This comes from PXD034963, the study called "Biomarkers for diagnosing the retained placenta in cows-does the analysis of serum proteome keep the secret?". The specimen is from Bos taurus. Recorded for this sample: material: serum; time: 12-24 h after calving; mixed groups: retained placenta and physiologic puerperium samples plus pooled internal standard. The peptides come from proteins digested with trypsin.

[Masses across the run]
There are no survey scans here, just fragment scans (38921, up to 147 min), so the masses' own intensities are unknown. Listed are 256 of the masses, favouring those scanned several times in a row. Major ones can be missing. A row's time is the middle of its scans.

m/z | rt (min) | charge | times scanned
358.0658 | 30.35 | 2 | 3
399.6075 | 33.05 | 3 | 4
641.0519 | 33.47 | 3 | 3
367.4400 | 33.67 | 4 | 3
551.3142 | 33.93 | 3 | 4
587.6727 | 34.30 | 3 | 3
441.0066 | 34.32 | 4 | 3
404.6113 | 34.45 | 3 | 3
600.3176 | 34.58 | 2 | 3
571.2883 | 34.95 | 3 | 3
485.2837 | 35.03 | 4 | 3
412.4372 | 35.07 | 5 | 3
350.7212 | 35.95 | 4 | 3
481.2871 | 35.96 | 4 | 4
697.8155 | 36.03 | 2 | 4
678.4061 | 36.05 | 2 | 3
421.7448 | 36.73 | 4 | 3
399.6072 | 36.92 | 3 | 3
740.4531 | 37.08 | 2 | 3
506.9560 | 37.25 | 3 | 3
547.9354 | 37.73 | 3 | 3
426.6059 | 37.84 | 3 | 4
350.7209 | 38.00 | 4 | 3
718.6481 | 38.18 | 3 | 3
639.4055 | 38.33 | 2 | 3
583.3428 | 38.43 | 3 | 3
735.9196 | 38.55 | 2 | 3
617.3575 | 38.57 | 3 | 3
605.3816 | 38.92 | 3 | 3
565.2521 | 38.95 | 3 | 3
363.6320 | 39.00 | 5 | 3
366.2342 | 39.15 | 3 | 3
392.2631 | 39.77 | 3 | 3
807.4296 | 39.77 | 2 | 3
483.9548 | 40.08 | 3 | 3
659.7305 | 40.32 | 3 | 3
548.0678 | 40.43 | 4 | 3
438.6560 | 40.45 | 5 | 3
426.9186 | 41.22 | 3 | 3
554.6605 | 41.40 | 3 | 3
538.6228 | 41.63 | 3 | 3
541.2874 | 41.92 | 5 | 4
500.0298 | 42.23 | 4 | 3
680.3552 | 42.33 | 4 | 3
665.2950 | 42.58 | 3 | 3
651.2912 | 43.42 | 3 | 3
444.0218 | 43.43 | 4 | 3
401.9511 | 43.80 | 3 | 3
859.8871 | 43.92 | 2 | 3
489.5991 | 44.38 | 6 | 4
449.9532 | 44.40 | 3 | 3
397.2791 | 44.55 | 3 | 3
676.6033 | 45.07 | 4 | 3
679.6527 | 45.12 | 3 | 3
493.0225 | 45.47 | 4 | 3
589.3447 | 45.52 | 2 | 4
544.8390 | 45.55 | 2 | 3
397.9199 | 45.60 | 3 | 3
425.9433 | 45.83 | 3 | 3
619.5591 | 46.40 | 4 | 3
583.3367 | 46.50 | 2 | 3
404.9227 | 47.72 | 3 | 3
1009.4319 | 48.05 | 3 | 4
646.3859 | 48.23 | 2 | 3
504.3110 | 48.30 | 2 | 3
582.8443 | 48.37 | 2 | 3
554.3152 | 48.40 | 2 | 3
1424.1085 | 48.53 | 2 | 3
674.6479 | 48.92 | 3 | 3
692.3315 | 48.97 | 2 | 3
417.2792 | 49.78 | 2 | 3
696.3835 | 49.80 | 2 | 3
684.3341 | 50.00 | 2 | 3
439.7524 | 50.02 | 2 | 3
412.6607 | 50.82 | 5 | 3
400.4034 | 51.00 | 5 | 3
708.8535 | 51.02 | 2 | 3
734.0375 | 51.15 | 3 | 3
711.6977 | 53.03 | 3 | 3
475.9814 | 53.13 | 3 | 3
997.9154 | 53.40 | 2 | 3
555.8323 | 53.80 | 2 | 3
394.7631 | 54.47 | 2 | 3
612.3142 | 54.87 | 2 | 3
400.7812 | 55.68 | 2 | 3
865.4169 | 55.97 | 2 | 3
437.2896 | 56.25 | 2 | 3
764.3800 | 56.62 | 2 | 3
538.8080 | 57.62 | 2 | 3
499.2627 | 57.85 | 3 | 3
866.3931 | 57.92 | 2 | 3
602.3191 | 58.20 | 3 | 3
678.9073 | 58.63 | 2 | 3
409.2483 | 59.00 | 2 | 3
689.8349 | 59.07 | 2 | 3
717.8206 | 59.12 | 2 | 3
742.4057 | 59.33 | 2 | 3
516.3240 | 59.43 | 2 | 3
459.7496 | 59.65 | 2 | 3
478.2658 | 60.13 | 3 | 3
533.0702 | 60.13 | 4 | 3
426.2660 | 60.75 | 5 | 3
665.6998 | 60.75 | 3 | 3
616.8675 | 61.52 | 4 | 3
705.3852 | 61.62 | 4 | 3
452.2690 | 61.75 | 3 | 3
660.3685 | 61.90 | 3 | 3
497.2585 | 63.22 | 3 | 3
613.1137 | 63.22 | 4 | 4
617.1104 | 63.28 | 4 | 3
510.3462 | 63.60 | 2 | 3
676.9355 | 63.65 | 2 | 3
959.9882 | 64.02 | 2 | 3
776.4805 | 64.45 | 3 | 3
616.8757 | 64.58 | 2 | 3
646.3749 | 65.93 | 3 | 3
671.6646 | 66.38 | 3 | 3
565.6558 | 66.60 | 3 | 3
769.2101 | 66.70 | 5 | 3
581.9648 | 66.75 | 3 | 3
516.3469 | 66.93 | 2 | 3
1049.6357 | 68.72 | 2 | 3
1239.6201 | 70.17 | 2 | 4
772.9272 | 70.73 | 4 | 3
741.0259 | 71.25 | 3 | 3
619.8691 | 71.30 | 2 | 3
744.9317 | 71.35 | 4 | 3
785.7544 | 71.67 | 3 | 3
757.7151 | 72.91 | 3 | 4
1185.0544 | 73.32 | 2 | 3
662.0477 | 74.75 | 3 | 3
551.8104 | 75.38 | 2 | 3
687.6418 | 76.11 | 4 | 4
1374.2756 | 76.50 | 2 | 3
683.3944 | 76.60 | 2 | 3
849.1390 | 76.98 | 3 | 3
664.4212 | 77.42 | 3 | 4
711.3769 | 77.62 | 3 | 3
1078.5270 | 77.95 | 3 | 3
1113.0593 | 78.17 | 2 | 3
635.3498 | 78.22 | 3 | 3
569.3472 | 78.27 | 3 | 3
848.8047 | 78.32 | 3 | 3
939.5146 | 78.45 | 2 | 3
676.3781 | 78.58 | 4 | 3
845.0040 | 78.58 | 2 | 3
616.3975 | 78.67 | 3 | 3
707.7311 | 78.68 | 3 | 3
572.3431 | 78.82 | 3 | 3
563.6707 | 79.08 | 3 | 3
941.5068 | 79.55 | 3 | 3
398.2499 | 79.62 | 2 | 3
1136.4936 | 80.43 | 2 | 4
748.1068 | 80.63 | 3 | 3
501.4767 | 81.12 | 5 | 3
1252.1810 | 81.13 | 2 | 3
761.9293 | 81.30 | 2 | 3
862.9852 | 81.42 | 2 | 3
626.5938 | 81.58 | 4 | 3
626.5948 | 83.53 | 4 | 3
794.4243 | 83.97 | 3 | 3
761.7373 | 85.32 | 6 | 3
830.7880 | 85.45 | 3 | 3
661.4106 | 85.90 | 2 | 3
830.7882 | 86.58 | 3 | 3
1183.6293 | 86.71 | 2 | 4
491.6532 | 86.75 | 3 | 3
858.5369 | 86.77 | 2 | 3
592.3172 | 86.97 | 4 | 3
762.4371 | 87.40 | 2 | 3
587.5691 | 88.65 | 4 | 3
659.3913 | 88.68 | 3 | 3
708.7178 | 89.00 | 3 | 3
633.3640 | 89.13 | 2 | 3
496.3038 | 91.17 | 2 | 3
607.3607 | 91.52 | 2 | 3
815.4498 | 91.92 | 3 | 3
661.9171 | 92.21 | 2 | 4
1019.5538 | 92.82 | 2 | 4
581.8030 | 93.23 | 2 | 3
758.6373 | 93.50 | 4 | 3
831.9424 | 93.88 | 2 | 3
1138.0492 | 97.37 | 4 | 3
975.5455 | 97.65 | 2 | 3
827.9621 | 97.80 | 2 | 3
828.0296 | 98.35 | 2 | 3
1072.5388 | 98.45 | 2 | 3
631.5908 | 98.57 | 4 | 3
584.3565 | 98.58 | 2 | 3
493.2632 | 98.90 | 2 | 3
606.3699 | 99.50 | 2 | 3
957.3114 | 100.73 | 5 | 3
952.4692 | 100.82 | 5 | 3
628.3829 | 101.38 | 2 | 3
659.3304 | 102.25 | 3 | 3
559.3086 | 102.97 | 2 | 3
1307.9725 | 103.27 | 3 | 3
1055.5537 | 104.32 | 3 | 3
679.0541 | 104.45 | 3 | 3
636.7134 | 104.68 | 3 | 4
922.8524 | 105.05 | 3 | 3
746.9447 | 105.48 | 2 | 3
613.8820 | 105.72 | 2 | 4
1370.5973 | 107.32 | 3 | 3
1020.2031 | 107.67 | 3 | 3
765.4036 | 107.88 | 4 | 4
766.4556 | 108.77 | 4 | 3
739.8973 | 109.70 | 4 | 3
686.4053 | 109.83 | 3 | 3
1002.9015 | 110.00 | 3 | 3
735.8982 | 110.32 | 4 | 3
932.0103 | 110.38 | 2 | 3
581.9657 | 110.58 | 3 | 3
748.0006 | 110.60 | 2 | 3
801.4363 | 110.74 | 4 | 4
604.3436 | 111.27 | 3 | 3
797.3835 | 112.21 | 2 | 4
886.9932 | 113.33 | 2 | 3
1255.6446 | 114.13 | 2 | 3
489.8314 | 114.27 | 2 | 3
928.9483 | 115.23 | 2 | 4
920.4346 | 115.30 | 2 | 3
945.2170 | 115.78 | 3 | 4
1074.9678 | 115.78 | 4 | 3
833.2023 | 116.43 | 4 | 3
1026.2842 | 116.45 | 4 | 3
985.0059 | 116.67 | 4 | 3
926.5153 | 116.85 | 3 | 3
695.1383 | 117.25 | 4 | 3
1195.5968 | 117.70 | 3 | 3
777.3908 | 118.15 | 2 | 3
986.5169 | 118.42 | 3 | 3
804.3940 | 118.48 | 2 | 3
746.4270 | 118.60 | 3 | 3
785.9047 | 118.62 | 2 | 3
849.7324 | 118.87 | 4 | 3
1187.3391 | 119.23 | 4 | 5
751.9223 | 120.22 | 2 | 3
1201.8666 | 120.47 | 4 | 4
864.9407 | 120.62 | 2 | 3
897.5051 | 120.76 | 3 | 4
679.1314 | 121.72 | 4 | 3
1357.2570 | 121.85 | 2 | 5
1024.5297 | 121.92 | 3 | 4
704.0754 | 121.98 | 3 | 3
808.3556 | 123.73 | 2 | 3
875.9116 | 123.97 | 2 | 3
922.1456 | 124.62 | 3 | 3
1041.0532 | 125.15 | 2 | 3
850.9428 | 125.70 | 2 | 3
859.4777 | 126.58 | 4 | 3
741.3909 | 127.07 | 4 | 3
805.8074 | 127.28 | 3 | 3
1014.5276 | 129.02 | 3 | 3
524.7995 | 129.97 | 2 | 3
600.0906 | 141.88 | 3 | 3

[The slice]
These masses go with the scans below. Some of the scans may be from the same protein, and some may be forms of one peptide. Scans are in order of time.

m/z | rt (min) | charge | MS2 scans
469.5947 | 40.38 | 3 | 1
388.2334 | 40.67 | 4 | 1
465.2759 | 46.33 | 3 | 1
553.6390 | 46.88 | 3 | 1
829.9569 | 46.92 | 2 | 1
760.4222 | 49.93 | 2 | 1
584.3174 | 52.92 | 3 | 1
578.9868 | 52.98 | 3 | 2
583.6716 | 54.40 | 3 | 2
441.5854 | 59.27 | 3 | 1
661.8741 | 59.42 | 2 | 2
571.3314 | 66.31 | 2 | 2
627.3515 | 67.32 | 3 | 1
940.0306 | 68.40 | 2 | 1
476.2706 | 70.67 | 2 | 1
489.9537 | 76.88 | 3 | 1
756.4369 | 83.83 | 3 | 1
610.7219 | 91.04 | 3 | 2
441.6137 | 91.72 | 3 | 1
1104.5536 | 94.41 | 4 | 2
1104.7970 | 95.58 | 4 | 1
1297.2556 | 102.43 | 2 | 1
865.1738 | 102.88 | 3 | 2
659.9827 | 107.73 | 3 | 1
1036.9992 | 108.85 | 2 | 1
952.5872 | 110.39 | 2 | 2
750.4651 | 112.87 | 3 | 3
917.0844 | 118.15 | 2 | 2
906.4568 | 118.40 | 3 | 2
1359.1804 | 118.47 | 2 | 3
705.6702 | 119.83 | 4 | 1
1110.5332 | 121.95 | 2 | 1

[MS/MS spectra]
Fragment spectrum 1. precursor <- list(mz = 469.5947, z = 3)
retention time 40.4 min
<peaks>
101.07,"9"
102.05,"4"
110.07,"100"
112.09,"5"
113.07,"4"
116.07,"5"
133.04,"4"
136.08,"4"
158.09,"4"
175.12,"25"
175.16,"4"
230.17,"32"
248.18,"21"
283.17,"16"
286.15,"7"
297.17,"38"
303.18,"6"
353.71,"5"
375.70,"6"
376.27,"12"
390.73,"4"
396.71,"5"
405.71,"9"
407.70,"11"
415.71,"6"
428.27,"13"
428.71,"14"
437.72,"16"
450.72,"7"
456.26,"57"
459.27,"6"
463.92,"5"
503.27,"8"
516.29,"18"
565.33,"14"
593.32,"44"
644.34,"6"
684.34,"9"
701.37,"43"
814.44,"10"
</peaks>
Likeliest peptide: [+229.1629]-PEHLGQGGVQR
Match probability: 99%
From: Complement C3 (C3, Q2UVX4)
Identified fragments:
mz,ion
175.12,y1
303.18,y2
459.27,y4
516.29,y5
644.34,y6
701.37,y7
814.44,y8
456.26,b2
593.32,b3
297.17,b3++
353.71,b4++
503.27,b8++
158.09,y1-NH3
286.15,y2-NH3
684.34,y7-NH3
428.27,a2
565.33,a3
463.92,parent-NH3+++
101.07,imm Q
102.05,imm E
110.07,imm H
112.09,imm R-NH3
230.17,tag ion

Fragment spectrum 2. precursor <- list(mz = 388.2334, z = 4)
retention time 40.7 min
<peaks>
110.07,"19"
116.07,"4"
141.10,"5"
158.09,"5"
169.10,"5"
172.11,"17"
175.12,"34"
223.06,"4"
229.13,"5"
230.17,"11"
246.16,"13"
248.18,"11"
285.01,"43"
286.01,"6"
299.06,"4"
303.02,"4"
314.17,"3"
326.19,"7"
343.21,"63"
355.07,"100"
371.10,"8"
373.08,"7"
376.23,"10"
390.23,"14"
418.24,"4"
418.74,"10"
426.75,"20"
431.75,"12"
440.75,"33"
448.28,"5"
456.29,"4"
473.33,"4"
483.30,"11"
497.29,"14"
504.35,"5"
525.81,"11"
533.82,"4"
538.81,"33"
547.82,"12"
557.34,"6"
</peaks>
Likeliest peptide: [+229.1629]-RHQQTITIPAR
Match probability: 99%
From: Complement C3 (C3, Q2UVX4)
Identified fragments:
mz,ion
175.12,y1
246.16,y2
343.21,y3
172.11,y3++
456.29,y4
557.34,y5
390.23,b4++
440.75,b5++
497.29,b6++
547.82,b7++
158.09,y1-NH3
229.13,y2-NH3
326.19,y3-NH3
431.75,b5-H2O++
538.81,b7-H2O++
141.10,internal PA-CO
169.10,internal PA
110.07,imm H
230.17,tag ion

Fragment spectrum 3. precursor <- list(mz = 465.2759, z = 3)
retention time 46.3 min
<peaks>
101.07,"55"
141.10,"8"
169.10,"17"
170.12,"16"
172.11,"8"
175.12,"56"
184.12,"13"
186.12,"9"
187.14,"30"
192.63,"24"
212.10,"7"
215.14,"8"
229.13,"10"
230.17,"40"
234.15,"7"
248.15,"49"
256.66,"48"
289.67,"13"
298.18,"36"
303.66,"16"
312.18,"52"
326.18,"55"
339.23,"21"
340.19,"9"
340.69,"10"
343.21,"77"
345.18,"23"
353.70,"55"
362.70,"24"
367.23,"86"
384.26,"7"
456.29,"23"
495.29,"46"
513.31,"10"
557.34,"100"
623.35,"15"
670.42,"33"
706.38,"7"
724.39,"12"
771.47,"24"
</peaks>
Relative to scan 2, the neutral mass is about 156.10 Da lighter. Shared peaks include scan 2's y1, y3, y3++, y4 and y5. Moved by the same mass, divided by the ion's charge: scan 2's b4++ to 312.18 (b3++ here), b5++ to 362.70 (b4++ here).
Likeliest peptide: [+229.1629]-HQQTITIPAR
Match probability: 99%
From: Complement C3 (C3, Q2UVX4)
Identified fragments:
mz,ion
175.12,y1
343.21,y3
172.11,y3++
456.29,y4
557.34,y5
670.42,y6
771.47,y7
367.23,b1
184.12,b1++
495.29,b2
248.15,b2++
623.35,b3
312.18,b3++
724.39,b4
362.70,b4++
229.13,y2-NH3
326.18,y3-NH3
303.66,b3-NH3++
706.38,b4-H2O
353.70,b4-H2O++
339.23,a1
141.10,internal PA-CO
169.10,internal PA
187.14,internal TI-CO
215.14,internal TI
101.07,imm Q
230.17,tag ion

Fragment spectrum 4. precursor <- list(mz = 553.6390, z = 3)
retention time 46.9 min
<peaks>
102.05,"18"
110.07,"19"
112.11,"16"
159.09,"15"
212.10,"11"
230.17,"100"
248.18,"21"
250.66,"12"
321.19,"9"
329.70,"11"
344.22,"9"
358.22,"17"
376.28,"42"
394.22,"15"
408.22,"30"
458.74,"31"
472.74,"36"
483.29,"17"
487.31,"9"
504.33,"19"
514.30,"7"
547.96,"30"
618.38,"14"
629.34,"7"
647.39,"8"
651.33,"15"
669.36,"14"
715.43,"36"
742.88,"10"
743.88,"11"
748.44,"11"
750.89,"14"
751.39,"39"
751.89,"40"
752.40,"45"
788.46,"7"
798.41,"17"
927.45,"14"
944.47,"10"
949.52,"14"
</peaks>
Likeliest peptide: [+229.1629]-NRWEEPNQK[+229.1629]
Match probability: 99%
From: Complement C3 (C3, Q2UVX4)
Identified fragments:
mz,ion
376.28,y1
504.33,y2
618.38,y3
715.43,y4
358.22,y4++
344.22,b1
250.66,b2++
408.22,b4++
944.47,b5
472.74,b5++
487.31,y2-NH3
483.29,b2-NH3
669.36,b3-NH3
798.41,b4-NH3
927.45,b5-NH3
547.96,parent-NH3+++
212.10,internal PN
102.05,imm E
159.09,imm W
230.17,tag ion

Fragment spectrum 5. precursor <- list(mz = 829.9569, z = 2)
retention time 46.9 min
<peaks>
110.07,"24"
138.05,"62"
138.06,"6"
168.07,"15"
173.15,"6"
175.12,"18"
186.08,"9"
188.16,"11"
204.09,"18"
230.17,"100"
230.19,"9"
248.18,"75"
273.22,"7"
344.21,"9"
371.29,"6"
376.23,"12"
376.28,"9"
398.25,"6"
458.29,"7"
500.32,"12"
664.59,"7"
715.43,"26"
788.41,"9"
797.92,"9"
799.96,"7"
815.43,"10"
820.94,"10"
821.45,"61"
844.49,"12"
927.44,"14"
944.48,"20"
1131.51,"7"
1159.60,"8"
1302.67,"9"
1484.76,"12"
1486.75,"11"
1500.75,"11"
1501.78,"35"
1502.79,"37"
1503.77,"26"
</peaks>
The same neutral mass as scan 4, at another charge and at about the same time. Recurring here: that scan's b1, b5, y1 and y4.
Likeliest peptide: [+229.1629]-NRWEEPNQK[+229.1629]
Match probability: 98%
From: Complement C3 (C3, Q2UVX4)
Identified fragments:
mz,ion
376.28,y1
715.43,y4
1159.60,y7
344.21,b1
500.32,b2
815.43,b4
944.48,b5
821.45,parent-NH3++
230.17,tag ion

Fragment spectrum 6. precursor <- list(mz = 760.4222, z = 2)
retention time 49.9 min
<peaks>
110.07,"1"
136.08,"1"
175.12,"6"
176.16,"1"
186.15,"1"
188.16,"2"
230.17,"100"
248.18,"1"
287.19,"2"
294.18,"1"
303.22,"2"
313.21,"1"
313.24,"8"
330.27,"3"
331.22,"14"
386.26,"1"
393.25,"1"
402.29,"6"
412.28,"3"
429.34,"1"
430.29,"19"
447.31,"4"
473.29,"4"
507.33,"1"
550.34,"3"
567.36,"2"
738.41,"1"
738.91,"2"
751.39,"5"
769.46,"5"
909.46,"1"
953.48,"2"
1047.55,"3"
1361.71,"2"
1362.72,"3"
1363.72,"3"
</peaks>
Likeliest peptide: K[+229.1629]DYDTTPPVVR
Match probability: 50%
Alternatives: [+229.1629]-KDYDTTPPVVR [20%]
From: Complement C3 (C3, Q2UVX4), if the peptide is right
Identified fragments (top candidate):
mz,ion
175.12,y1
567.36,y5
769.46,y7
1047.55,y9
473.29,b2
751.39,b4
953.48,b6
550.34,y5-NH3
330.27,a1
136.08,imm Y
230.17,tag ion

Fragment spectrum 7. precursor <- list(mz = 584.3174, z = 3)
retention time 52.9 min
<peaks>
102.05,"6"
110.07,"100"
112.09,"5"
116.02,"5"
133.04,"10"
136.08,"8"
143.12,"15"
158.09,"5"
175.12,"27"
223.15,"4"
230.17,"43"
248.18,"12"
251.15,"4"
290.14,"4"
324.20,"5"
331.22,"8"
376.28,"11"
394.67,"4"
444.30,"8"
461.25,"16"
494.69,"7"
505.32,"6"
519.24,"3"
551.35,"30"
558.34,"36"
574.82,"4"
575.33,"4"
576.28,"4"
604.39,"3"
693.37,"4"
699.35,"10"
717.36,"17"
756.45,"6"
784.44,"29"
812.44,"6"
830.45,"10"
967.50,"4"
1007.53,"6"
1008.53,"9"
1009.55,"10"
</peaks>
Likeliest peptide: unassigned

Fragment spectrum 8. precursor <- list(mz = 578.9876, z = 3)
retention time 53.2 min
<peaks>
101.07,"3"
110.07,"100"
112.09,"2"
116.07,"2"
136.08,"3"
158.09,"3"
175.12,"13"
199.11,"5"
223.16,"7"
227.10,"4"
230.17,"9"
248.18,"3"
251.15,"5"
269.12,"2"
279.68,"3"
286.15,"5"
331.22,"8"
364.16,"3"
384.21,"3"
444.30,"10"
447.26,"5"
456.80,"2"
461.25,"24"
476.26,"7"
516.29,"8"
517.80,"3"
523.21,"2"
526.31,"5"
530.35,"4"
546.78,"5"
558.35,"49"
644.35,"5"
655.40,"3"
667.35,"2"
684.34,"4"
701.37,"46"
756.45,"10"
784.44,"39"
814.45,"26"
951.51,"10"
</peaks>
Compared with scan 1, this peptide measures about 328.18 Da heavier. Shared peaks include scan 1's y1, y5, y6, y7 and y8. Moved by the same mass, divided by the ion's charge: that scan's b2 to 784.44 (b5 here), b3++ to 461.25 (b6++ here), b4++ to 517.80 (b7++ here), b8++ to 667.35 (b11++ here).
Likeliest peptide: [+229.1629]-TLNPEHLGQGGVQR
Match probability: 99%
From: Complement C3 (C3, Q2UVX4)
Identified fragments:
mz,ion
175.12,y1
516.29,y5
644.35,y6
701.37,y7
814.45,y8
951.51,y9
476.26,y9++
331.22,b1
444.30,b2
558.35,b3
655.40,b4
784.44,b5
461.25,b6++
517.80,b7++
667.35,b11++
158.09,y1-NH3
286.15,y2-NH3
684.34,y7-NH3
530.35,a3
756.45,a5
199.11,internal PE-CO
223.16,internal HL-CO
227.10,internal PE
251.15,internal HL
364.16,internal PEH
101.07,imm Q
110.07,imm H
112.09,imm R-NH3
230.17,tag ion

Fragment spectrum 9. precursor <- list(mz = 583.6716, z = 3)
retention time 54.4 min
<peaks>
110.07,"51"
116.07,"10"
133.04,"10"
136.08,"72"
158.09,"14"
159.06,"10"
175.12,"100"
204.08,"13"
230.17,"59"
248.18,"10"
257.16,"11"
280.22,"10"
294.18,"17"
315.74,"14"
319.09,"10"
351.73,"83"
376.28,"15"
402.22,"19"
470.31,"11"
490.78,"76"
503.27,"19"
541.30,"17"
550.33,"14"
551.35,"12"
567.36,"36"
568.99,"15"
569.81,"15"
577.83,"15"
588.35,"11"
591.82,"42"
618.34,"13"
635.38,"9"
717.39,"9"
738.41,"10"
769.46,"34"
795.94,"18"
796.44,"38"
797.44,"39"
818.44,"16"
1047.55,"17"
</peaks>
Likeliest peptide: [+229.1629]-K[+229.1629]DYDTTPPVVR
Match probability: 99%
From: Complement C3 (C3, Q2UVX4)
Identified fragments:
mz,ion
175.12,y1
470.31,y4
567.36,y5
769.46,y7
1047.55,y9
351.73,b2++
490.78,b4++
541.30,b5++
591.82,b6++
738.41,b9++
158.09,y1-NH3
257.16,y2-NH3
550.33,y5-NH3
294.18,internal PPV
136.08,imm Y
230.17,tag ion

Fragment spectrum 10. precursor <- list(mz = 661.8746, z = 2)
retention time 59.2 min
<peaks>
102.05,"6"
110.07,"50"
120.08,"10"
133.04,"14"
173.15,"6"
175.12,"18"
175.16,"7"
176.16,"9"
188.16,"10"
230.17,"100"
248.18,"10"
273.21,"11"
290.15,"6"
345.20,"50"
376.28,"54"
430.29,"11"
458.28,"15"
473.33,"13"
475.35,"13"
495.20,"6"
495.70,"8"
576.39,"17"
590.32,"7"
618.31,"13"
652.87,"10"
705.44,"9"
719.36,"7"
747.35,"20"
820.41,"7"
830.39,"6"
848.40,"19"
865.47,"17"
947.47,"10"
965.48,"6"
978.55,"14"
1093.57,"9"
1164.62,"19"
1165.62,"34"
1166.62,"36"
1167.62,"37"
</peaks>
Likeliest peptide: [+229.1629]-DLC[+57.0215]ETVK[+229.1629]
Match probability: 99%
From: Complement C3 (C3, Q2UVX4)
Identified fragments:
mz,ion
376.28,y1
475.35,y2
576.39,y3
705.44,y4
865.47,y5
978.55,y6
345.20,b1
458.28,b2
618.31,b3
747.35,b4
848.40,b5
947.47,b6
830.39,b5-H2O
430.29,a2
590.32,a3
719.36,a4
820.41,a5
652.87,parent-H2O++
102.05,imm E
133.04,imm C(cam)
230.17,tag ion

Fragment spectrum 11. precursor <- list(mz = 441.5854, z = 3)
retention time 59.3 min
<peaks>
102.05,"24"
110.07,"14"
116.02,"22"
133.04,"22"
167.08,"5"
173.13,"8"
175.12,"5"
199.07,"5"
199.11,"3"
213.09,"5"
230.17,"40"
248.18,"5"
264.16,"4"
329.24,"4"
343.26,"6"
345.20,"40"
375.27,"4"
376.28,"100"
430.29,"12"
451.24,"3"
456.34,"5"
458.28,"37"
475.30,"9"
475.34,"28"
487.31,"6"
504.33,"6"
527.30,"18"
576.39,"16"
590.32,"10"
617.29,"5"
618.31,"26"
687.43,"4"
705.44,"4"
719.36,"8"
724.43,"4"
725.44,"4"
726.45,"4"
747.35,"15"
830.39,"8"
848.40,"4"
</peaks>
The same neutral mass as scan 10, at another charge and at about the same time. Shared peaks include that scan's b2, b3, b4, b5, y1, y2, y3 and y4.
Likeliest peptide: [+229.1629]-DLC[+57.0215]ETVK[+229.1629]
Match probability: 99%
From: Complement C3 (C3, Q2UVX4)
Identified fragments:
mz,ion
376.28,y1
475.34,y2
576.39,y3
705.44,y4
345.20,b1
458.28,b2
618.31,b3
747.35,b4
848.40,b5
687.43,y4-H2O
830.39,b5-H2O
430.29,a2
590.32,a3
719.36,a4
102.05,imm E
133.04,imm C(cam)
230.17,tag ion

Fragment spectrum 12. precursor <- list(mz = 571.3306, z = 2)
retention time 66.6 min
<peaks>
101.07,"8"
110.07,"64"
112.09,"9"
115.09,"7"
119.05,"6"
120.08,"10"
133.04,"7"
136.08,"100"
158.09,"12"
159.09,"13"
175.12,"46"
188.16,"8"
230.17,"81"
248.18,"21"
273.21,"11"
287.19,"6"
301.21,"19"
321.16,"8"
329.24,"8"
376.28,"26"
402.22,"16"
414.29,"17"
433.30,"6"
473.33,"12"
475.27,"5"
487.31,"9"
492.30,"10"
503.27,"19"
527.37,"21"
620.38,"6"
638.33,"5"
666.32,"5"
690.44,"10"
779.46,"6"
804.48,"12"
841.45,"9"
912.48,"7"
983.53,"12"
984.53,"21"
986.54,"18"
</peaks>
Likeliest peptide: [+229.1629]-AILYNYR
Match probability: 99%
From: Complement C3 (C3, Q2UVX4)
Identified fragments:
mz,ion
175.12,y1
841.45,y6
301.21,b1
414.29,b2
527.37,b3
690.44,b4
804.48,b5
158.09,y1-NH3
321.16,y2-NH3
273.21,a1
112.09,imm R-NH3
136.08,imm Y
230.17,tag ion

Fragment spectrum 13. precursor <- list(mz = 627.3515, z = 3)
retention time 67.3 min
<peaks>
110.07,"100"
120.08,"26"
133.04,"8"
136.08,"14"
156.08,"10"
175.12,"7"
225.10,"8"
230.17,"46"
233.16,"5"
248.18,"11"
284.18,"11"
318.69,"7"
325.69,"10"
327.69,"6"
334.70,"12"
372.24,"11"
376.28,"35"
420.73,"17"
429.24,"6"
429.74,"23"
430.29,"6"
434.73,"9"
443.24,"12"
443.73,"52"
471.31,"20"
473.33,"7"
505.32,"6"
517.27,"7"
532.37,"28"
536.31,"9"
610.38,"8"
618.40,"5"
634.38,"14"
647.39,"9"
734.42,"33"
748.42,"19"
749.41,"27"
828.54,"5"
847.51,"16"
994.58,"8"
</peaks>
Likeliest peptide: [+229.1629]-AAVYN[+0.9840]HFISDGVK[+229.1629]
Match probability: 85%
Alternatives: [+229.1629]-AAVYNHFISDGVK[+229.1629] selected as M+1 [10%]
From: Complement C3 (C3, Q2UVX4)
Identified fragments (top candidate):
mz,ion
376.28,y1
532.37,y3
647.39,y4
734.42,y5
847.51,y6
994.58,y7
372.24,b2
471.31,b3
634.38,b4
749.41,b5
443.73,b6++
517.27,b7++
434.73,b6-H2O++
110.07,imm H
120.08,imm F
136.08,imm Y
230.17,tag ion

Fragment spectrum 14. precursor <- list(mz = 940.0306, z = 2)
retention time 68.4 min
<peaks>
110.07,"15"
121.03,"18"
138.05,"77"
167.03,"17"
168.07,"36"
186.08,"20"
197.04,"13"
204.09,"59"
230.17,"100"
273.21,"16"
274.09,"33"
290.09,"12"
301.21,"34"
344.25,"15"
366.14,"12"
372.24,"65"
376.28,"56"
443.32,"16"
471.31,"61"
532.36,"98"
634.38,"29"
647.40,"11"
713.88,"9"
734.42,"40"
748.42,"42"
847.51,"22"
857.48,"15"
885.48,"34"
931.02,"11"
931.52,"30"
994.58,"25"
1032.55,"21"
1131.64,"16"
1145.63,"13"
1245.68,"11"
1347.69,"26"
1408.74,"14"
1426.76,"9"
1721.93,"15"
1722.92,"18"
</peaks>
Compared with scan 13, this peptide measures about 0.99 Da lighter. Recurring here: that scan's b3, b4, y1, y3, y4, y5, y6 and y7. Moved by the same mass: scan 13's b5 to 748.42.
Likeliest peptide: [+229.1629]-AAVYNHFISDGVK[+229.1629]
Match probability: 99%
From: Complement C3 (C3, Q2UVX4)
Identified fragments:
mz,ion
376.28,y1
532.36,y3
647.40,y4
734.42,y5
847.51,y6
994.58,y7
1131.64,y8
1245.68,y9
1408.74,y10
301.21,b1
372.24,b2
471.31,b3
634.38,b4
748.42,b5
885.48,b6
1032.55,b7
1145.63,b8
1347.69,b10
273.21,a1
344.25,a2
443.32,a3
857.48,a6
931.02,parent-H2O++
931.52,parent-NH3++
110.07,imm H
230.17,tag ion

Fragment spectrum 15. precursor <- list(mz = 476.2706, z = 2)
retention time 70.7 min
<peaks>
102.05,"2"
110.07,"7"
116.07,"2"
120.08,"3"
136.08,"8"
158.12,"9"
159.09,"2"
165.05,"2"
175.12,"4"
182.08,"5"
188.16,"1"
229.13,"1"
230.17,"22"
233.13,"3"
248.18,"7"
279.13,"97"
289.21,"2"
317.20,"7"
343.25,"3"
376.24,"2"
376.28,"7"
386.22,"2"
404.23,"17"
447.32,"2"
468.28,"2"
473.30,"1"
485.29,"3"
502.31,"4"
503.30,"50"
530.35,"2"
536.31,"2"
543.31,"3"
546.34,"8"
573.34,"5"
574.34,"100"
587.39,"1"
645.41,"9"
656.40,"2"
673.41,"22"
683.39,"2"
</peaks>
Likeliest peptide: [+229.1629]-SSVAVPY
Match probability: 99%
From: Complement C3 (C3, Q2UVX4)
Identified fragments:
mz,ion
182.08,y1
279.13,y2
317.20,b1
404.23,b2
503.30,b3
574.34,b4
673.41,b5
386.22,b2-H2O
485.29,b3-H2O
289.21,a1
376.24,a2
546.34,a4
645.41,a5
136.08,imm Y
230.17,tag ion

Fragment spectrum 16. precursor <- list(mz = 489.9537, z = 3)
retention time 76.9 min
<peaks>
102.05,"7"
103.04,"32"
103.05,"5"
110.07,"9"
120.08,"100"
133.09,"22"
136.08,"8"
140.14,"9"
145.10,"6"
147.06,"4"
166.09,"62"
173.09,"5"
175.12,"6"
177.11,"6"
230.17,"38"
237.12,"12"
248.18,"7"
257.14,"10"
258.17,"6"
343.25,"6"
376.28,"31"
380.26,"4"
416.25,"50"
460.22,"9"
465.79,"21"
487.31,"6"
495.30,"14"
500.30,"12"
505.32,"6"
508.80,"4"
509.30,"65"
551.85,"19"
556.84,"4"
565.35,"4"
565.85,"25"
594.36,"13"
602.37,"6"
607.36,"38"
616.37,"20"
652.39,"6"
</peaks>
Likeliest peptide: [+229.1629]-EK[+229.1629]DVSLTAF
Match probability: 99%
From: Complement C3 (C3, Q2UVX4)
Identified fragments:
mz,ion
166.09,y1
237.12,y2
416.25,b3++
465.79,b4++
509.30,b5++
565.85,b6++
616.37,b7++
500.30,b5-H2O++
556.84,b6-H2O++
607.36,b7-H2O++
145.10,internal TA-CO
173.09,internal TA
102.05,imm E
120.08,imm F
230.17,tag ion

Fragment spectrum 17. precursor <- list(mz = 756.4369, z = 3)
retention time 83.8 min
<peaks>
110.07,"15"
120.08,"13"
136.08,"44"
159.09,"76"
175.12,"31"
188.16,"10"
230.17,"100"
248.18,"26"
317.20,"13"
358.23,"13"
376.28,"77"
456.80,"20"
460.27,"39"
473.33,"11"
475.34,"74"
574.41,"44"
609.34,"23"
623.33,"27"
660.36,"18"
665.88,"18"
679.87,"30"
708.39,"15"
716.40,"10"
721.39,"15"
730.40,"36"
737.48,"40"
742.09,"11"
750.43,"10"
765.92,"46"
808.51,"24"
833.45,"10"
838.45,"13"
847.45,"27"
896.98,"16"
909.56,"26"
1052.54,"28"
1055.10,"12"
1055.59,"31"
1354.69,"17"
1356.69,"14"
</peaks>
Likeliest peptide: [+229.1629]-QYRPPSTWLTAYVVK[+229.1629]
Match probability: 99%
From: Complement C3 (C3, Q2UVX4)
Identified fragments:
mz,ion
376.28,y1
475.34,y2
574.41,y3
737.48,y4
808.51,y5
909.56,y6
358.23,b1
623.33,b8++
679.87,b9++
730.40,b10++
765.92,b11++
847.45,b12++
896.98,b13++
660.36,b3-NH3
721.39,b10-H2O++
750.43,parent-H2O+++
136.08,imm Y
159.09,imm W
230.17,tag ion

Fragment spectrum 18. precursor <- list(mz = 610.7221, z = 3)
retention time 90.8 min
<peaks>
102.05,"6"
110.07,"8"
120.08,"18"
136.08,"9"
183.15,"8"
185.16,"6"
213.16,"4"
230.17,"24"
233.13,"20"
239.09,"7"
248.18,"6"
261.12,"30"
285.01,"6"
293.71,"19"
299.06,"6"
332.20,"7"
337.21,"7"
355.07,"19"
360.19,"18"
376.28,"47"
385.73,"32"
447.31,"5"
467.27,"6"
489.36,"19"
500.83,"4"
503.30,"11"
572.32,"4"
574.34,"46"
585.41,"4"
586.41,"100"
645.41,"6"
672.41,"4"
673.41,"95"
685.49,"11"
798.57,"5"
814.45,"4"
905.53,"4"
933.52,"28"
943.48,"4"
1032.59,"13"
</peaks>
Relative to scan 15, this peptide measures about 878.62 Da heavier. Shared peaks include scan 15's b3, b4 and b5.
Likeliest peptide: [+229.1629]-SSVAVPYVIVPLK[+229.1629]
Match probability: 99%
From: Complement C3 (C3, Q2UVX4)
Identified fragments:
mz,ion
376.28,y1
489.36,y2
586.41,y3
293.71,y3++
798.57,y5
503.30,b3
574.34,b4
673.41,b5
933.52,b7
1032.59,b8
645.41,a5
905.53,a7
185.16,internal VI-CO
213.16,internal VI
233.13,internal PY-CO
261.12,internal PY
360.19,internal VPY
136.08,imm Y
230.17,tag ion

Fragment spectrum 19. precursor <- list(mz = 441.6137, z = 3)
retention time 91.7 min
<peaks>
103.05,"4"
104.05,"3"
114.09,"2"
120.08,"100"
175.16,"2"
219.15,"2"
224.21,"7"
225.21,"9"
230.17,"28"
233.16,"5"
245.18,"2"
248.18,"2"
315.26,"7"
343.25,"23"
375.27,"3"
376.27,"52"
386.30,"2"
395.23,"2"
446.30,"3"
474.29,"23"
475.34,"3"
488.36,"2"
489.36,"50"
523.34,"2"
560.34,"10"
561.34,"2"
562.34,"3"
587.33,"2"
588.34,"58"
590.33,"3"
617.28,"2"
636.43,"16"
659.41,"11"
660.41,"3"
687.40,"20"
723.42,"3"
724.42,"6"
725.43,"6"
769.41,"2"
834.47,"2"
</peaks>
Likeliest peptide: [+229.1629]-LMNVFLK[+229.1629]
Match probability: 95%
From: Complement C3 (C3, Q2UVX4)
Identified fragments:
mz,ion
376.27,y1
489.36,y2
245.18,y2++
636.43,y3
343.25,b1
474.29,b2
588.34,b3
687.40,b4
834.47,b5
315.26,a1
446.30,a2
560.34,a3
659.41,a4
104.05,imm M
120.08,imm F
230.17,tag ion

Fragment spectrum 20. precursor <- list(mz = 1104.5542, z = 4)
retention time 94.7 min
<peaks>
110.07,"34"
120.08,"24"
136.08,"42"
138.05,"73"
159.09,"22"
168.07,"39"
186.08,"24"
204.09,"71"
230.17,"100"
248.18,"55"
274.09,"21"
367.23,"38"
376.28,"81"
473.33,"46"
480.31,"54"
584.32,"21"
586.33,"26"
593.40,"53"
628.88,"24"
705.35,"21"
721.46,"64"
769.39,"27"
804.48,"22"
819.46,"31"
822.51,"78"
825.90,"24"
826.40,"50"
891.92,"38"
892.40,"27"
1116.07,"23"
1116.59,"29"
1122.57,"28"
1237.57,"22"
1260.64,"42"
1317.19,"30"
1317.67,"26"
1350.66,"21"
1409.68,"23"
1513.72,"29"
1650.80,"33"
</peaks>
Likeliest peptide: [+229.1629]-HLIQTPSGC[+57.0215]GEQNMIGMTPTVIAVHYLDSTDQWEK[+229.1629]
Match probability: 99%
From: Complement C3 (C3, Q2UVX4)
Identified fragments:
mz,ion
376.28,y1
819.46,y4
1122.57,y7
1237.57,y8
1350.66,y9
1513.72,y10
1650.80,y11
825.90,y11++
1116.07,y17++
1260.64,y20++
1317.19,y21++
367.23,b1
480.31,b2
593.40,b3
721.46,b4
822.51,b5
1409.68,b11
705.35,b11++
769.39,b12++
826.40,b13++
891.92,b14++
804.48,b5-H2O
110.07,imm H
136.08,imm Y
159.09,imm W
230.17,tag ion

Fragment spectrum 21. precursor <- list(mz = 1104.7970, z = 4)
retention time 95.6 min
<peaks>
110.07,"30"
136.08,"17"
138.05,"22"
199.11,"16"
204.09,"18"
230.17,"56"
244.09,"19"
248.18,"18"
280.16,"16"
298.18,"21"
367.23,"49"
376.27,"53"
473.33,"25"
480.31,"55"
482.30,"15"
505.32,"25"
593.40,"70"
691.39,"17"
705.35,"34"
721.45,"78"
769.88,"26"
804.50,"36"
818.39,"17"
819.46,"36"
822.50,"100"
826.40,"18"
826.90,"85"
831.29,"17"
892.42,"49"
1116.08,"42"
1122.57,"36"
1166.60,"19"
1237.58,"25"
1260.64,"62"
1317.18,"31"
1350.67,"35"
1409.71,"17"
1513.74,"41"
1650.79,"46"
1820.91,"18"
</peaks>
Against scan 20, the neutral mass is about 0.97 Da heavier. Recurring here: scan 20's y7, y8, y9, y10, y11, y17++, y20++ and y21++. Moved by the same mass, divided by the ion's charge: scan 20's b12++ to 769.88, b13++ to 826.90, b14++ to 892.42.
Likeliest peptide: [+229.1629]-HLIQTPSGC[+57.0215]GEQ[+0.9840]NMIGMTPTVIAVHYLDSTDQWEK[+229.1629]
Match probability: 80%
Alternatives: [+229.1629]-HLIQTPSGC[+57.0215]GEQN[+0.9840]MIGMTPTVIAVHYLDSTDQWEK[+229.1629] [15%]
From: Complement C3 (C3, Q2UVX4)
Identified fragments (top candidate):
mz,ion
376.27,y1
505.32,y2
691.39,y3
819.46,y4
1122.57,y7
1237.58,y8
1350.67,y9
1513.74,y10
1650.79,y11
1820.91,y13
1116.08,y17++
1166.60,y18++
1260.64,y20++
1317.18,y21++
367.23,b1
480.31,b2
593.40,b3
721.45,b4
822.50,b5
1409.71,b11
705.35,b11++
769.88,b12++
826.90,b13++
892.42,b14++
804.50,b5-H2O
818.39,b13-NH3++
199.11,internal TP
244.09,internal Q[+0.9840]N
280.16,internal PTV-H2O
298.18,internal PTV
482.30,internal PTVIA
110.07,imm H
136.08,imm Y
230.17,tag ion

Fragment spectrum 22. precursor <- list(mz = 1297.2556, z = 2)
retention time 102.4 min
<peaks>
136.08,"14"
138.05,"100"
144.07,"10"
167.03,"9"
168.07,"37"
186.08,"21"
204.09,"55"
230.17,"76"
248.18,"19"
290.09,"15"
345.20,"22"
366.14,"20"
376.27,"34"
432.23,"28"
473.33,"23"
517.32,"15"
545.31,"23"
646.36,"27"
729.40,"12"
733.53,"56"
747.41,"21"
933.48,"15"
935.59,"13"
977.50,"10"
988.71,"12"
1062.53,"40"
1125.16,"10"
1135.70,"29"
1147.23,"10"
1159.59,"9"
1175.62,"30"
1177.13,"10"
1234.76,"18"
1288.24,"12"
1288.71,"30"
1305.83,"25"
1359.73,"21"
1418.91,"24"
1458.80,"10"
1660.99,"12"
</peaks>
Likeliest peptide: [+229.1629]-DSITTWEILAVSLSDK[+229.1629]K[+229.1629]
Match probability: 99%
From: Complement C3 (C3, Q2UVX4)
Identified fragments:
mz,ion
376.27,y1
733.53,y2
935.59,y4
1135.70,y6
1234.76,y7
1305.83,y8
1418.91,y9
1125.16,y16++
345.20,b1
432.23,b2
545.31,b3
646.36,b4
747.41,b5
933.48,b6
1062.53,b7
1175.62,b8
1288.71,b9
1359.73,b10
1458.80,b11
729.40,b5-H2O
517.32,a3
1288.24,parent-H2O++
230.17,tag ion

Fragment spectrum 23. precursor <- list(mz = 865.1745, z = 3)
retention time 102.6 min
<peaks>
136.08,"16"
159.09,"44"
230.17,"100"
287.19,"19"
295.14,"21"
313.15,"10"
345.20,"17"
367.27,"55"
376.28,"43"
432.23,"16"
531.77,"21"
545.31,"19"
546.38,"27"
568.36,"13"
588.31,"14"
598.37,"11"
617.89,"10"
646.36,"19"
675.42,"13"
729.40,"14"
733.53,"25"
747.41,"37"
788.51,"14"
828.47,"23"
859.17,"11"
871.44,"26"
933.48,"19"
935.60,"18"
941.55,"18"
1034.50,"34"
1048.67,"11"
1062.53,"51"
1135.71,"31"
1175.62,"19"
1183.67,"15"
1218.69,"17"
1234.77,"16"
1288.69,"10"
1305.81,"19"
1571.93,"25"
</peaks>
Same neutral mass as scan 22, at another charge and at about the same time. Shared peaks include scan 22's b8, b9, y1, y2, y4, y6, y7 and y8.
Likeliest peptide: [+229.1629]-DSITTWEILAVSLSDK[+229.1629]K[+229.1629]
Match probability: 99%
From: Complement C3 (C3, Q2UVX4)
Identified fragments:
mz,ion
376.28,y1
733.53,y2
367.27,y2++
935.60,y4
1048.67,y5
1135.71,y6
568.36,y6++
1234.77,y7
617.89,y7++
1305.81,y8
345.20,b1
432.23,b2
545.31,b3
646.36,b4
747.41,b5
933.48,b6
1062.53,b7
1175.62,b8
1288.69,b9
729.40,b5-H2O
859.17,parent-H2O+++
159.09,imm W
230.17,tag ion
Further peaks fit a co-eluting peptide: [+229.1629]-GPTLTEILEGLK[+229.1629]/2 at m/z 865.03, with y3 546.38, b4 598.37, y4 675.42, y5 788.51, b6 828.47, b7 941.55, b9 1183.67

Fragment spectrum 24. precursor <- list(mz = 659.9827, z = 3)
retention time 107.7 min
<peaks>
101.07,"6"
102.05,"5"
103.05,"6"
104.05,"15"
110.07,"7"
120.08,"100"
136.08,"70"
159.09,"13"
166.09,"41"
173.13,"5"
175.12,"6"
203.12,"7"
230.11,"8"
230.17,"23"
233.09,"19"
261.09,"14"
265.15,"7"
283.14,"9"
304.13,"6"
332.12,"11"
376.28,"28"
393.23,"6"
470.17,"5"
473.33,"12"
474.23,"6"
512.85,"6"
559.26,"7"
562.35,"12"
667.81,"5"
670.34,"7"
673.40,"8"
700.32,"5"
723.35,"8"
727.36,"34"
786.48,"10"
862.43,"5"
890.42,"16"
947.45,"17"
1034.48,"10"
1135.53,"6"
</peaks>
Likeliest peptide: [+229.1629]-YYGGGYGSTQATFMVF
Match probability: 99%
From: Complement C3 (C3, Q2UVX4)
Identified fragments:
mz,ion
166.09,y1
265.15,y2
393.23,b1
670.34,b4
727.36,b5
890.42,b6
947.45,b7
1034.48,b8
1135.53,b9
862.43,a6
230.11,internal TQ
101.07,imm Q
104.05,imm M
120.08,imm F
136.08,imm Y
230.17,tag ion

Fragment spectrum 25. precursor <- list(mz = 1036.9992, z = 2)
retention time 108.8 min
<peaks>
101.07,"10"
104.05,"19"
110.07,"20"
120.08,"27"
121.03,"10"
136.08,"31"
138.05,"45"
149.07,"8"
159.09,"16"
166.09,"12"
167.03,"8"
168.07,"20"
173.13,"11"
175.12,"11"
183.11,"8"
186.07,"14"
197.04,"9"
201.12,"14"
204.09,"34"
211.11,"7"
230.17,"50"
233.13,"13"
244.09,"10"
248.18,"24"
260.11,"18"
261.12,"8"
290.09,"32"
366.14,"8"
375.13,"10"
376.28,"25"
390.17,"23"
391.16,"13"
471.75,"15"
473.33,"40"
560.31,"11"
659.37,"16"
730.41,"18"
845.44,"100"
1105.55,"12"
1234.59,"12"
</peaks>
Likeliest peptide: [+229.1629]-GIC[+57.0215]VADPYEVTVMQDF
Match probability: 90%
From: Complement C3 (C3, Q2UVX4)
Identified fragments:
mz,ion
166.09,y1
560.31,b3
659.37,b4
730.41,b5
845.44,b6
1105.55,b8
1234.59,b9
391.16,y3-H2O
375.13,internal MQD
390.17,internal PYE
101.07,imm Q
104.05,imm M
120.08,imm F
136.08,imm Y
230.17,tag ion

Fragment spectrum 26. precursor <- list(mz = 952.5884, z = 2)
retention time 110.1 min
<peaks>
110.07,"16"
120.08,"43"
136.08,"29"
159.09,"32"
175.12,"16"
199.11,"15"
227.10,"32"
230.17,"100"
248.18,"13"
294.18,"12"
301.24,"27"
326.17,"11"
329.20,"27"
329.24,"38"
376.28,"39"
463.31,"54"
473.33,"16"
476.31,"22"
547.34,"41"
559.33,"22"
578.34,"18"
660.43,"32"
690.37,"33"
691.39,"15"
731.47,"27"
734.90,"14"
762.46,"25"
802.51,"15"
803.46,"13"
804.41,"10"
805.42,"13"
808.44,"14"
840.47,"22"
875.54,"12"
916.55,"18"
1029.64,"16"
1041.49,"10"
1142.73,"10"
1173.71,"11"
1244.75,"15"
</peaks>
Likeliest peptide: [+229.1629]-VFALAANLIAIDSK[+229.1629]
Match probability: 99%
From: Complement C3 (C3, Q2UVX4)
Identified fragments:
mz,ion
376.28,y1
463.31,y2
578.34,y3
762.46,y5
875.54,y6
1173.71,y9
1244.75,y10
329.24,b1
476.31,b2
547.34,b3
660.43,b4
731.47,b5
802.51,b6
916.55,b7
1029.64,b8
301.24,a1
120.08,imm F
230.17,tag ion

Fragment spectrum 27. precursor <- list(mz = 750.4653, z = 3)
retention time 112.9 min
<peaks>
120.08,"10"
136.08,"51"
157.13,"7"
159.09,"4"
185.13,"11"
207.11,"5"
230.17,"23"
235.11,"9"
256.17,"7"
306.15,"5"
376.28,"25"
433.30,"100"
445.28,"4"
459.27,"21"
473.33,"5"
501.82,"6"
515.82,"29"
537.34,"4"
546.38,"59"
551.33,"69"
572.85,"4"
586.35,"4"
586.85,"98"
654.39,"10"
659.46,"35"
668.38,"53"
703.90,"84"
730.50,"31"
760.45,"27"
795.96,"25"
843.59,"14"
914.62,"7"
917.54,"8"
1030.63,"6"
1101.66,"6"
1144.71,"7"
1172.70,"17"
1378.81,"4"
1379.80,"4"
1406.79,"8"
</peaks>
Likeliest peptide: [+229.1629]-RPYTVAIAAYALALLGK[+229.1629]
Match probability: 99%
From: Complement C3 (C3, Q2UVX4)
Identified fragments:
mz,ion
376.28,y1
433.30,y2
546.38,y3
659.46,y4
730.50,y5
843.59,y6
914.62,y7
917.54,b6
459.27,b6++
1030.63,b7
515.82,b7++
1101.66,b8
551.33,b8++
1172.70,b9
586.85,b9++
668.38,b10++
1406.79,b11
703.90,b11++
760.45,b12++
795.96,b13++
1144.71,a9
1378.81,a11
157.13,internal AI-CO
185.13,internal AI
207.11,internal AY-CO
235.11,internal AY
256.17,internal AIA
306.15,internal AAY
136.08,imm Y
230.17,tag ion
1379.80,a11 isotope

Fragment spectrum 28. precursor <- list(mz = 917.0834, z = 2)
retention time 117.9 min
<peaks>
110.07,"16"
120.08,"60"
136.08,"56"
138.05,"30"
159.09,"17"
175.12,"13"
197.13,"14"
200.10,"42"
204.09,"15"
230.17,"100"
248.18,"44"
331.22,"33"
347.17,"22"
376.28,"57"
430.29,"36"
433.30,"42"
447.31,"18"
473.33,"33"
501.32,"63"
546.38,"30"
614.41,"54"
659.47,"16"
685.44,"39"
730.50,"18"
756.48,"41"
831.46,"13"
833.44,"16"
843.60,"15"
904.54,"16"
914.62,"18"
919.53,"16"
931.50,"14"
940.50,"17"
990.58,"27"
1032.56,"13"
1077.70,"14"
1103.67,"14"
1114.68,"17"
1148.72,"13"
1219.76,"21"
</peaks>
Relative to scan 27, the neutral mass is about 416.22 Da lighter. Shared peaks include scan 27's y1, y2, y3, y4, y5 and y7. Shifted by that mass: scan 27's b6 to 501.32 (b3 here), b7 to 614.41 (b4 here), b8 to 685.44 (b5 here), b9 to 756.48 (b6 here), b11 to 990.58 (b8 here).
Likeliest peptide: [+229.1629]-TVAIAAYALALLGK[+229.1629]
Match probability: 99%
From: Complement C3 (C3, Q2UVX4)
Identified fragments:
mz,ion
376.28,y1
433.30,y2
546.38,y3
659.47,y4
730.50,y5
914.62,y7
1077.70,y8
1148.72,y9
1219.76,y10
331.22,b1
430.29,b2
501.32,b3
614.41,b4
685.44,b5
756.48,b6
990.58,b8
1103.67,b9
473.33,a3
136.08,imm Y
230.17,tag ion

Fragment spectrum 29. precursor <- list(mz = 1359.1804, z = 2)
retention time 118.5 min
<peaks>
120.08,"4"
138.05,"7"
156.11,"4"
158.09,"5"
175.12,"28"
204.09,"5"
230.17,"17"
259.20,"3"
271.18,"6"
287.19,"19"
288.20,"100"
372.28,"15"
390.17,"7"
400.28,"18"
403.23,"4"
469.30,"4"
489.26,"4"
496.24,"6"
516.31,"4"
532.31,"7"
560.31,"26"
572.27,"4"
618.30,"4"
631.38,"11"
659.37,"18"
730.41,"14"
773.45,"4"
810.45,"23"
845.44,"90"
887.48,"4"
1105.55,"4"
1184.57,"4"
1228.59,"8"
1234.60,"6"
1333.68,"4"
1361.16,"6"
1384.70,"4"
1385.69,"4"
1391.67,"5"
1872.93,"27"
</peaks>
Relative to scan 25, the neutral mass is about 644.36 Da heavier. Shared peaks include that scan's b3, b4, b5, b6, b8 and b9. Shifted by that mass: scan 25's y1 to 810.45 (y6 here).
Likeliest peptide: [+229.1629]-GIC[+57.0215]VADPYEVTVMQDFFIDLR
Match probability: 99%
From: Complement C3 (C3, Q2UVX4)
Identified fragments:
mz,ion
175.12,y1
288.20,y2
403.23,y3
516.31,y4
810.45,y6
1184.57,y9
1384.70,y11
1872.93,y15
287.19,b1
400.28,b2
560.31,b3
659.37,b4
730.41,b5
845.44,b6
1105.55,b8
1234.60,b9
1333.68,b10
158.09,y1-NH3
271.18,y2-NH3
259.20,a1
372.28,a2
532.31,a3
631.38,a4
390.17,internal PYE
120.08,imm F
230.17,tag ion

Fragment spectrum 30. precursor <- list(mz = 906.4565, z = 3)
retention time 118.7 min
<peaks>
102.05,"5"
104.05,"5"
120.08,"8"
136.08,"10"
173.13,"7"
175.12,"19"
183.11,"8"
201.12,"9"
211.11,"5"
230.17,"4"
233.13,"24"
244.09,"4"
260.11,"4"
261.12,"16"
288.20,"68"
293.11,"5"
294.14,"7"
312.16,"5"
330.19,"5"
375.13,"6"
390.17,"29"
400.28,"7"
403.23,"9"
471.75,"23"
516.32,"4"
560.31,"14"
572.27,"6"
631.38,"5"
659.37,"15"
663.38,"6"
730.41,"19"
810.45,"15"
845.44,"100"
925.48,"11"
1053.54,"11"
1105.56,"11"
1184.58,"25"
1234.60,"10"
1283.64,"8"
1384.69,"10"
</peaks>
Same neutral mass as scan 29, at another charge and at about the same time. Shared peaks include scan 29's b9, y1, y2, y3, y4, y6, y9 and y11.
Likeliest peptide: [+229.1629]-GIC[+57.0215]VADPYEVTVMQDFFIDLR
Match probability: 99%
From: Complement C3 (C3, Q2UVX4)
Identified fragments:
mz,ion
175.12,y1
288.20,y2
403.23,y3
516.32,y4
663.38,y5
810.45,y6
925.48,y7
1053.54,y8
1184.58,y9
1283.64,y10
1384.69,y11
400.28,b2
560.31,b3
659.37,b4
730.41,b5
845.44,b6
1105.56,b8
1234.60,b9
631.38,a4
173.13,internal VT-CO
183.11,internal VT-H2O
201.12,internal VT
233.13,internal PY-CO
244.09,internal QD
260.11,internal C[+57.0215]V
261.12,internal PY
293.11,internal YE
375.13,internal MQD
390.17,internal PYE
102.05,imm E
104.05,imm M
120.08,imm F
136.08,imm Y
230.17,tag ion

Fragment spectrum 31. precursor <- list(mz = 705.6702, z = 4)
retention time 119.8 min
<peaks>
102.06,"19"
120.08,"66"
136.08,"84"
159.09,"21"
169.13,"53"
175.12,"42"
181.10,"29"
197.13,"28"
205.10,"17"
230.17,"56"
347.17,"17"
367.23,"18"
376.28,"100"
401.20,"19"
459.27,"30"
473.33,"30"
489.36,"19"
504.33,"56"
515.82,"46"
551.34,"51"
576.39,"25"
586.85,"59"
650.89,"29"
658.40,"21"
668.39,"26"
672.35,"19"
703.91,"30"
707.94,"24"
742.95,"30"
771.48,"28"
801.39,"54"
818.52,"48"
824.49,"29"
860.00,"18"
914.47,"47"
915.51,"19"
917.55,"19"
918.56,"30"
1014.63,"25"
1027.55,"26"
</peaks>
Relative to scan 27, the neutral mass is about 570.28 Da heavier. The peaks in common include scan 27's b6++, b7++, b8++, b9++, b10++ and b11++.
Likeliest peptide: [+229.1629]-RPYTVAIAAYALALLGK[+229.1629]LEGDR
Match probability: 90%
From: Complement C3 (C3, Q2UVX4)
Identified fragments:
mz,ion
175.12,y1
347.17,y3
650.89,y10++
742.95,y12++
824.49,y13++
860.00,y14++
459.27,b6++
515.82,b7++
551.34,b8++
586.85,b9++
668.39,b10++
703.91,b11++
102.06,imm E
136.08,imm Y
230.17,tag ion

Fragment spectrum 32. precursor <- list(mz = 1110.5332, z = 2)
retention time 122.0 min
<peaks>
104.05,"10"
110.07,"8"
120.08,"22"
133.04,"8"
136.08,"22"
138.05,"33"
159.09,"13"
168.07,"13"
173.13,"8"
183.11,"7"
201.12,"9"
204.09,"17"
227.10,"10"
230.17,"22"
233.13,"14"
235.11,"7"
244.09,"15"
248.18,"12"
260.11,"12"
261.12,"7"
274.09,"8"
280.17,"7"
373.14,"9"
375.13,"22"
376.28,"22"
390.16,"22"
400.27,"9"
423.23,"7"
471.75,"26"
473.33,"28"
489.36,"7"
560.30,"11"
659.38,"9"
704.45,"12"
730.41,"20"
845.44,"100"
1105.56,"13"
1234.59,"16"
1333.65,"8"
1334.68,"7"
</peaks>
Against scan 25, the neutral mass is about 147.07 Da heavier. Shared peaks include scan 25's b3, b4, b5, b6, b8 and b9.
Likeliest peptide: [+229.1629]-GIC[+57.0215]VADPYEVTVMQDFF
Match probability: 99%
From: Complement C3 (C3, Q2UVX4)
Identified fragments:
mz,ion
400.27,b2
560.30,b3
659.38,b4
730.41,b5
845.44,b6
1105.56,b8
1234.59,b9
1333.65,b10
375.13,internal MQD
390.16,internal PYE
104.05,imm M
120.08,imm F
133.04,imm C(cam)
136.08,imm Y
230.17,tag ion

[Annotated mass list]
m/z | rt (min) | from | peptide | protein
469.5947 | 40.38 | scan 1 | [+229.1629]-PEHLGQGGVQR | C3
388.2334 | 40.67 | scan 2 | [+229.1629]-RHQQTITIPAR | C3
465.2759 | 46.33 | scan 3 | [+229.1629]-HQQTITIPAR | C3
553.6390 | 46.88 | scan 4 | [+229.1629]-NRWEEPNQK[+229.1629] | C3
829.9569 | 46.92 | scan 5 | [+229.1629]-NRWEEPNQK[+229.1629] | C3
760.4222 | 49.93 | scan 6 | K[+229.1629]DYDTTPPVVR (only a guess) | C3, if the peptide is right
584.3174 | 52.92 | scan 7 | no label | -
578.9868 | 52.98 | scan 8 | [+229.1629]-TLNPEHLGQGGVQR | C3
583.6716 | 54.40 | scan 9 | [+229.1629]-K[+229.1629]DYDTTPPVVR | C3
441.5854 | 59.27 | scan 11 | [+229.1629]-DLC[+57.0215]ETVK[+229.1629] | C3
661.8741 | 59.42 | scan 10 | [+229.1629]-DLC[+57.0215]ETVK[+229.1629] | C3
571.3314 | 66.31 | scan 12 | [+229.1629]-AILYNYR | C3
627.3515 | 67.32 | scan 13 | [+229.1629]-AAVYN[+0.9840]HFISDGVK[+229.1629] | C3
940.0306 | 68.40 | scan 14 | [+229.1629]-AAVYNHFISDGVK[+229.1629] | C3
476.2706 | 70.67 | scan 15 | [+229.1629]-SSVAVPY | C3
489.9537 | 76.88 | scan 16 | [+229.1629]-EK[+229.1629]DVSLTAF | C3
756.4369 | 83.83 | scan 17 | [+229.1629]-QYRPPSTWLTAYVVK[+229.1629] | C3
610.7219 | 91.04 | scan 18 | [+229.1629]-SSVAVPYVIVPLK[+229.1629] | C3
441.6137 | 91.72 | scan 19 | [+229.1629]-LMNVFLK[+229.1629] | C3
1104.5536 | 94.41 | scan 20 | [+229.1629]-HLIQTPSGC[+57.0215]GEQNMIGMTPTVIAVHYLDSTDQWEK[+229.1629] | C3
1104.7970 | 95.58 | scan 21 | [+229.1629]-HLIQTPSGC[+57.0215]GEQ[+0.9840]NMIGMTPTVIAVHYLDSTDQWEK[+229.1629] (site uncertain) | C3
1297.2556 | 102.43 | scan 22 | [+229.1629]-DSITTWEILAVSLSDK[+229.1629]K[+229.1629] | C3
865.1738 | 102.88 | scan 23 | [+229.1629]-DSITTWEILAVSLSDK[+229.1629]K[+229.1629] | C3
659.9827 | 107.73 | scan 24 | [+229.1629]-YYGGGYGSTQATFMVF | C3
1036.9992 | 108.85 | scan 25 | [+229.1629]-GIC[+57.0215]VADPYEVTVMQDF | C3
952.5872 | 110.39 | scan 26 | [+229.1629]-VFALAANLIAIDSK[+229.1629] | C3
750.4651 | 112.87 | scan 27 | [+229.1629]-RPYTVAIAAYALALLGK[+229.1629] | C3
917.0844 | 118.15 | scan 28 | [+229.1629]-TVAIAAYALALLGK[+229.1629] | C3
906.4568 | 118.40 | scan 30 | [+229.1629]-GIC[+57.0215]VADPYEVTVMQDFFIDLR | C3
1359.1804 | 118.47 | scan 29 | [+229.1629]-GIC[+57.0215]VADPYEVTVMQDFFIDLR | C3
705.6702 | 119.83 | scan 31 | [+229.1629]-RPYTVAIAAYALALLGK[+229.1629]LEGDR | C3
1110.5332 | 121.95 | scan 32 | [+229.1629]-GIC[+57.0215]VADPYEVTVMQDFF | C3

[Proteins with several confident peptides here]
- Scans 1, 2, 3, 4, 5, 8, 9, 10, 11, 12, 13, 14, 15, 16, 17, 18, 19, 20, 21, 22, 23, 24, 25, 26, 27, 28, 29, 30, 31 and 32: 24 peptides of Complement C3 (C3, Q2UVX4). These scans cover residues 789-833, 848-854, 880-903, 913-925, 945-958, 1001-1035, 1069-1104, 1137-1145, 1184-1205, 1217-1225, 1243-1253 and 1260-1275 of its 1661 residues. Scan 6 may belong here too.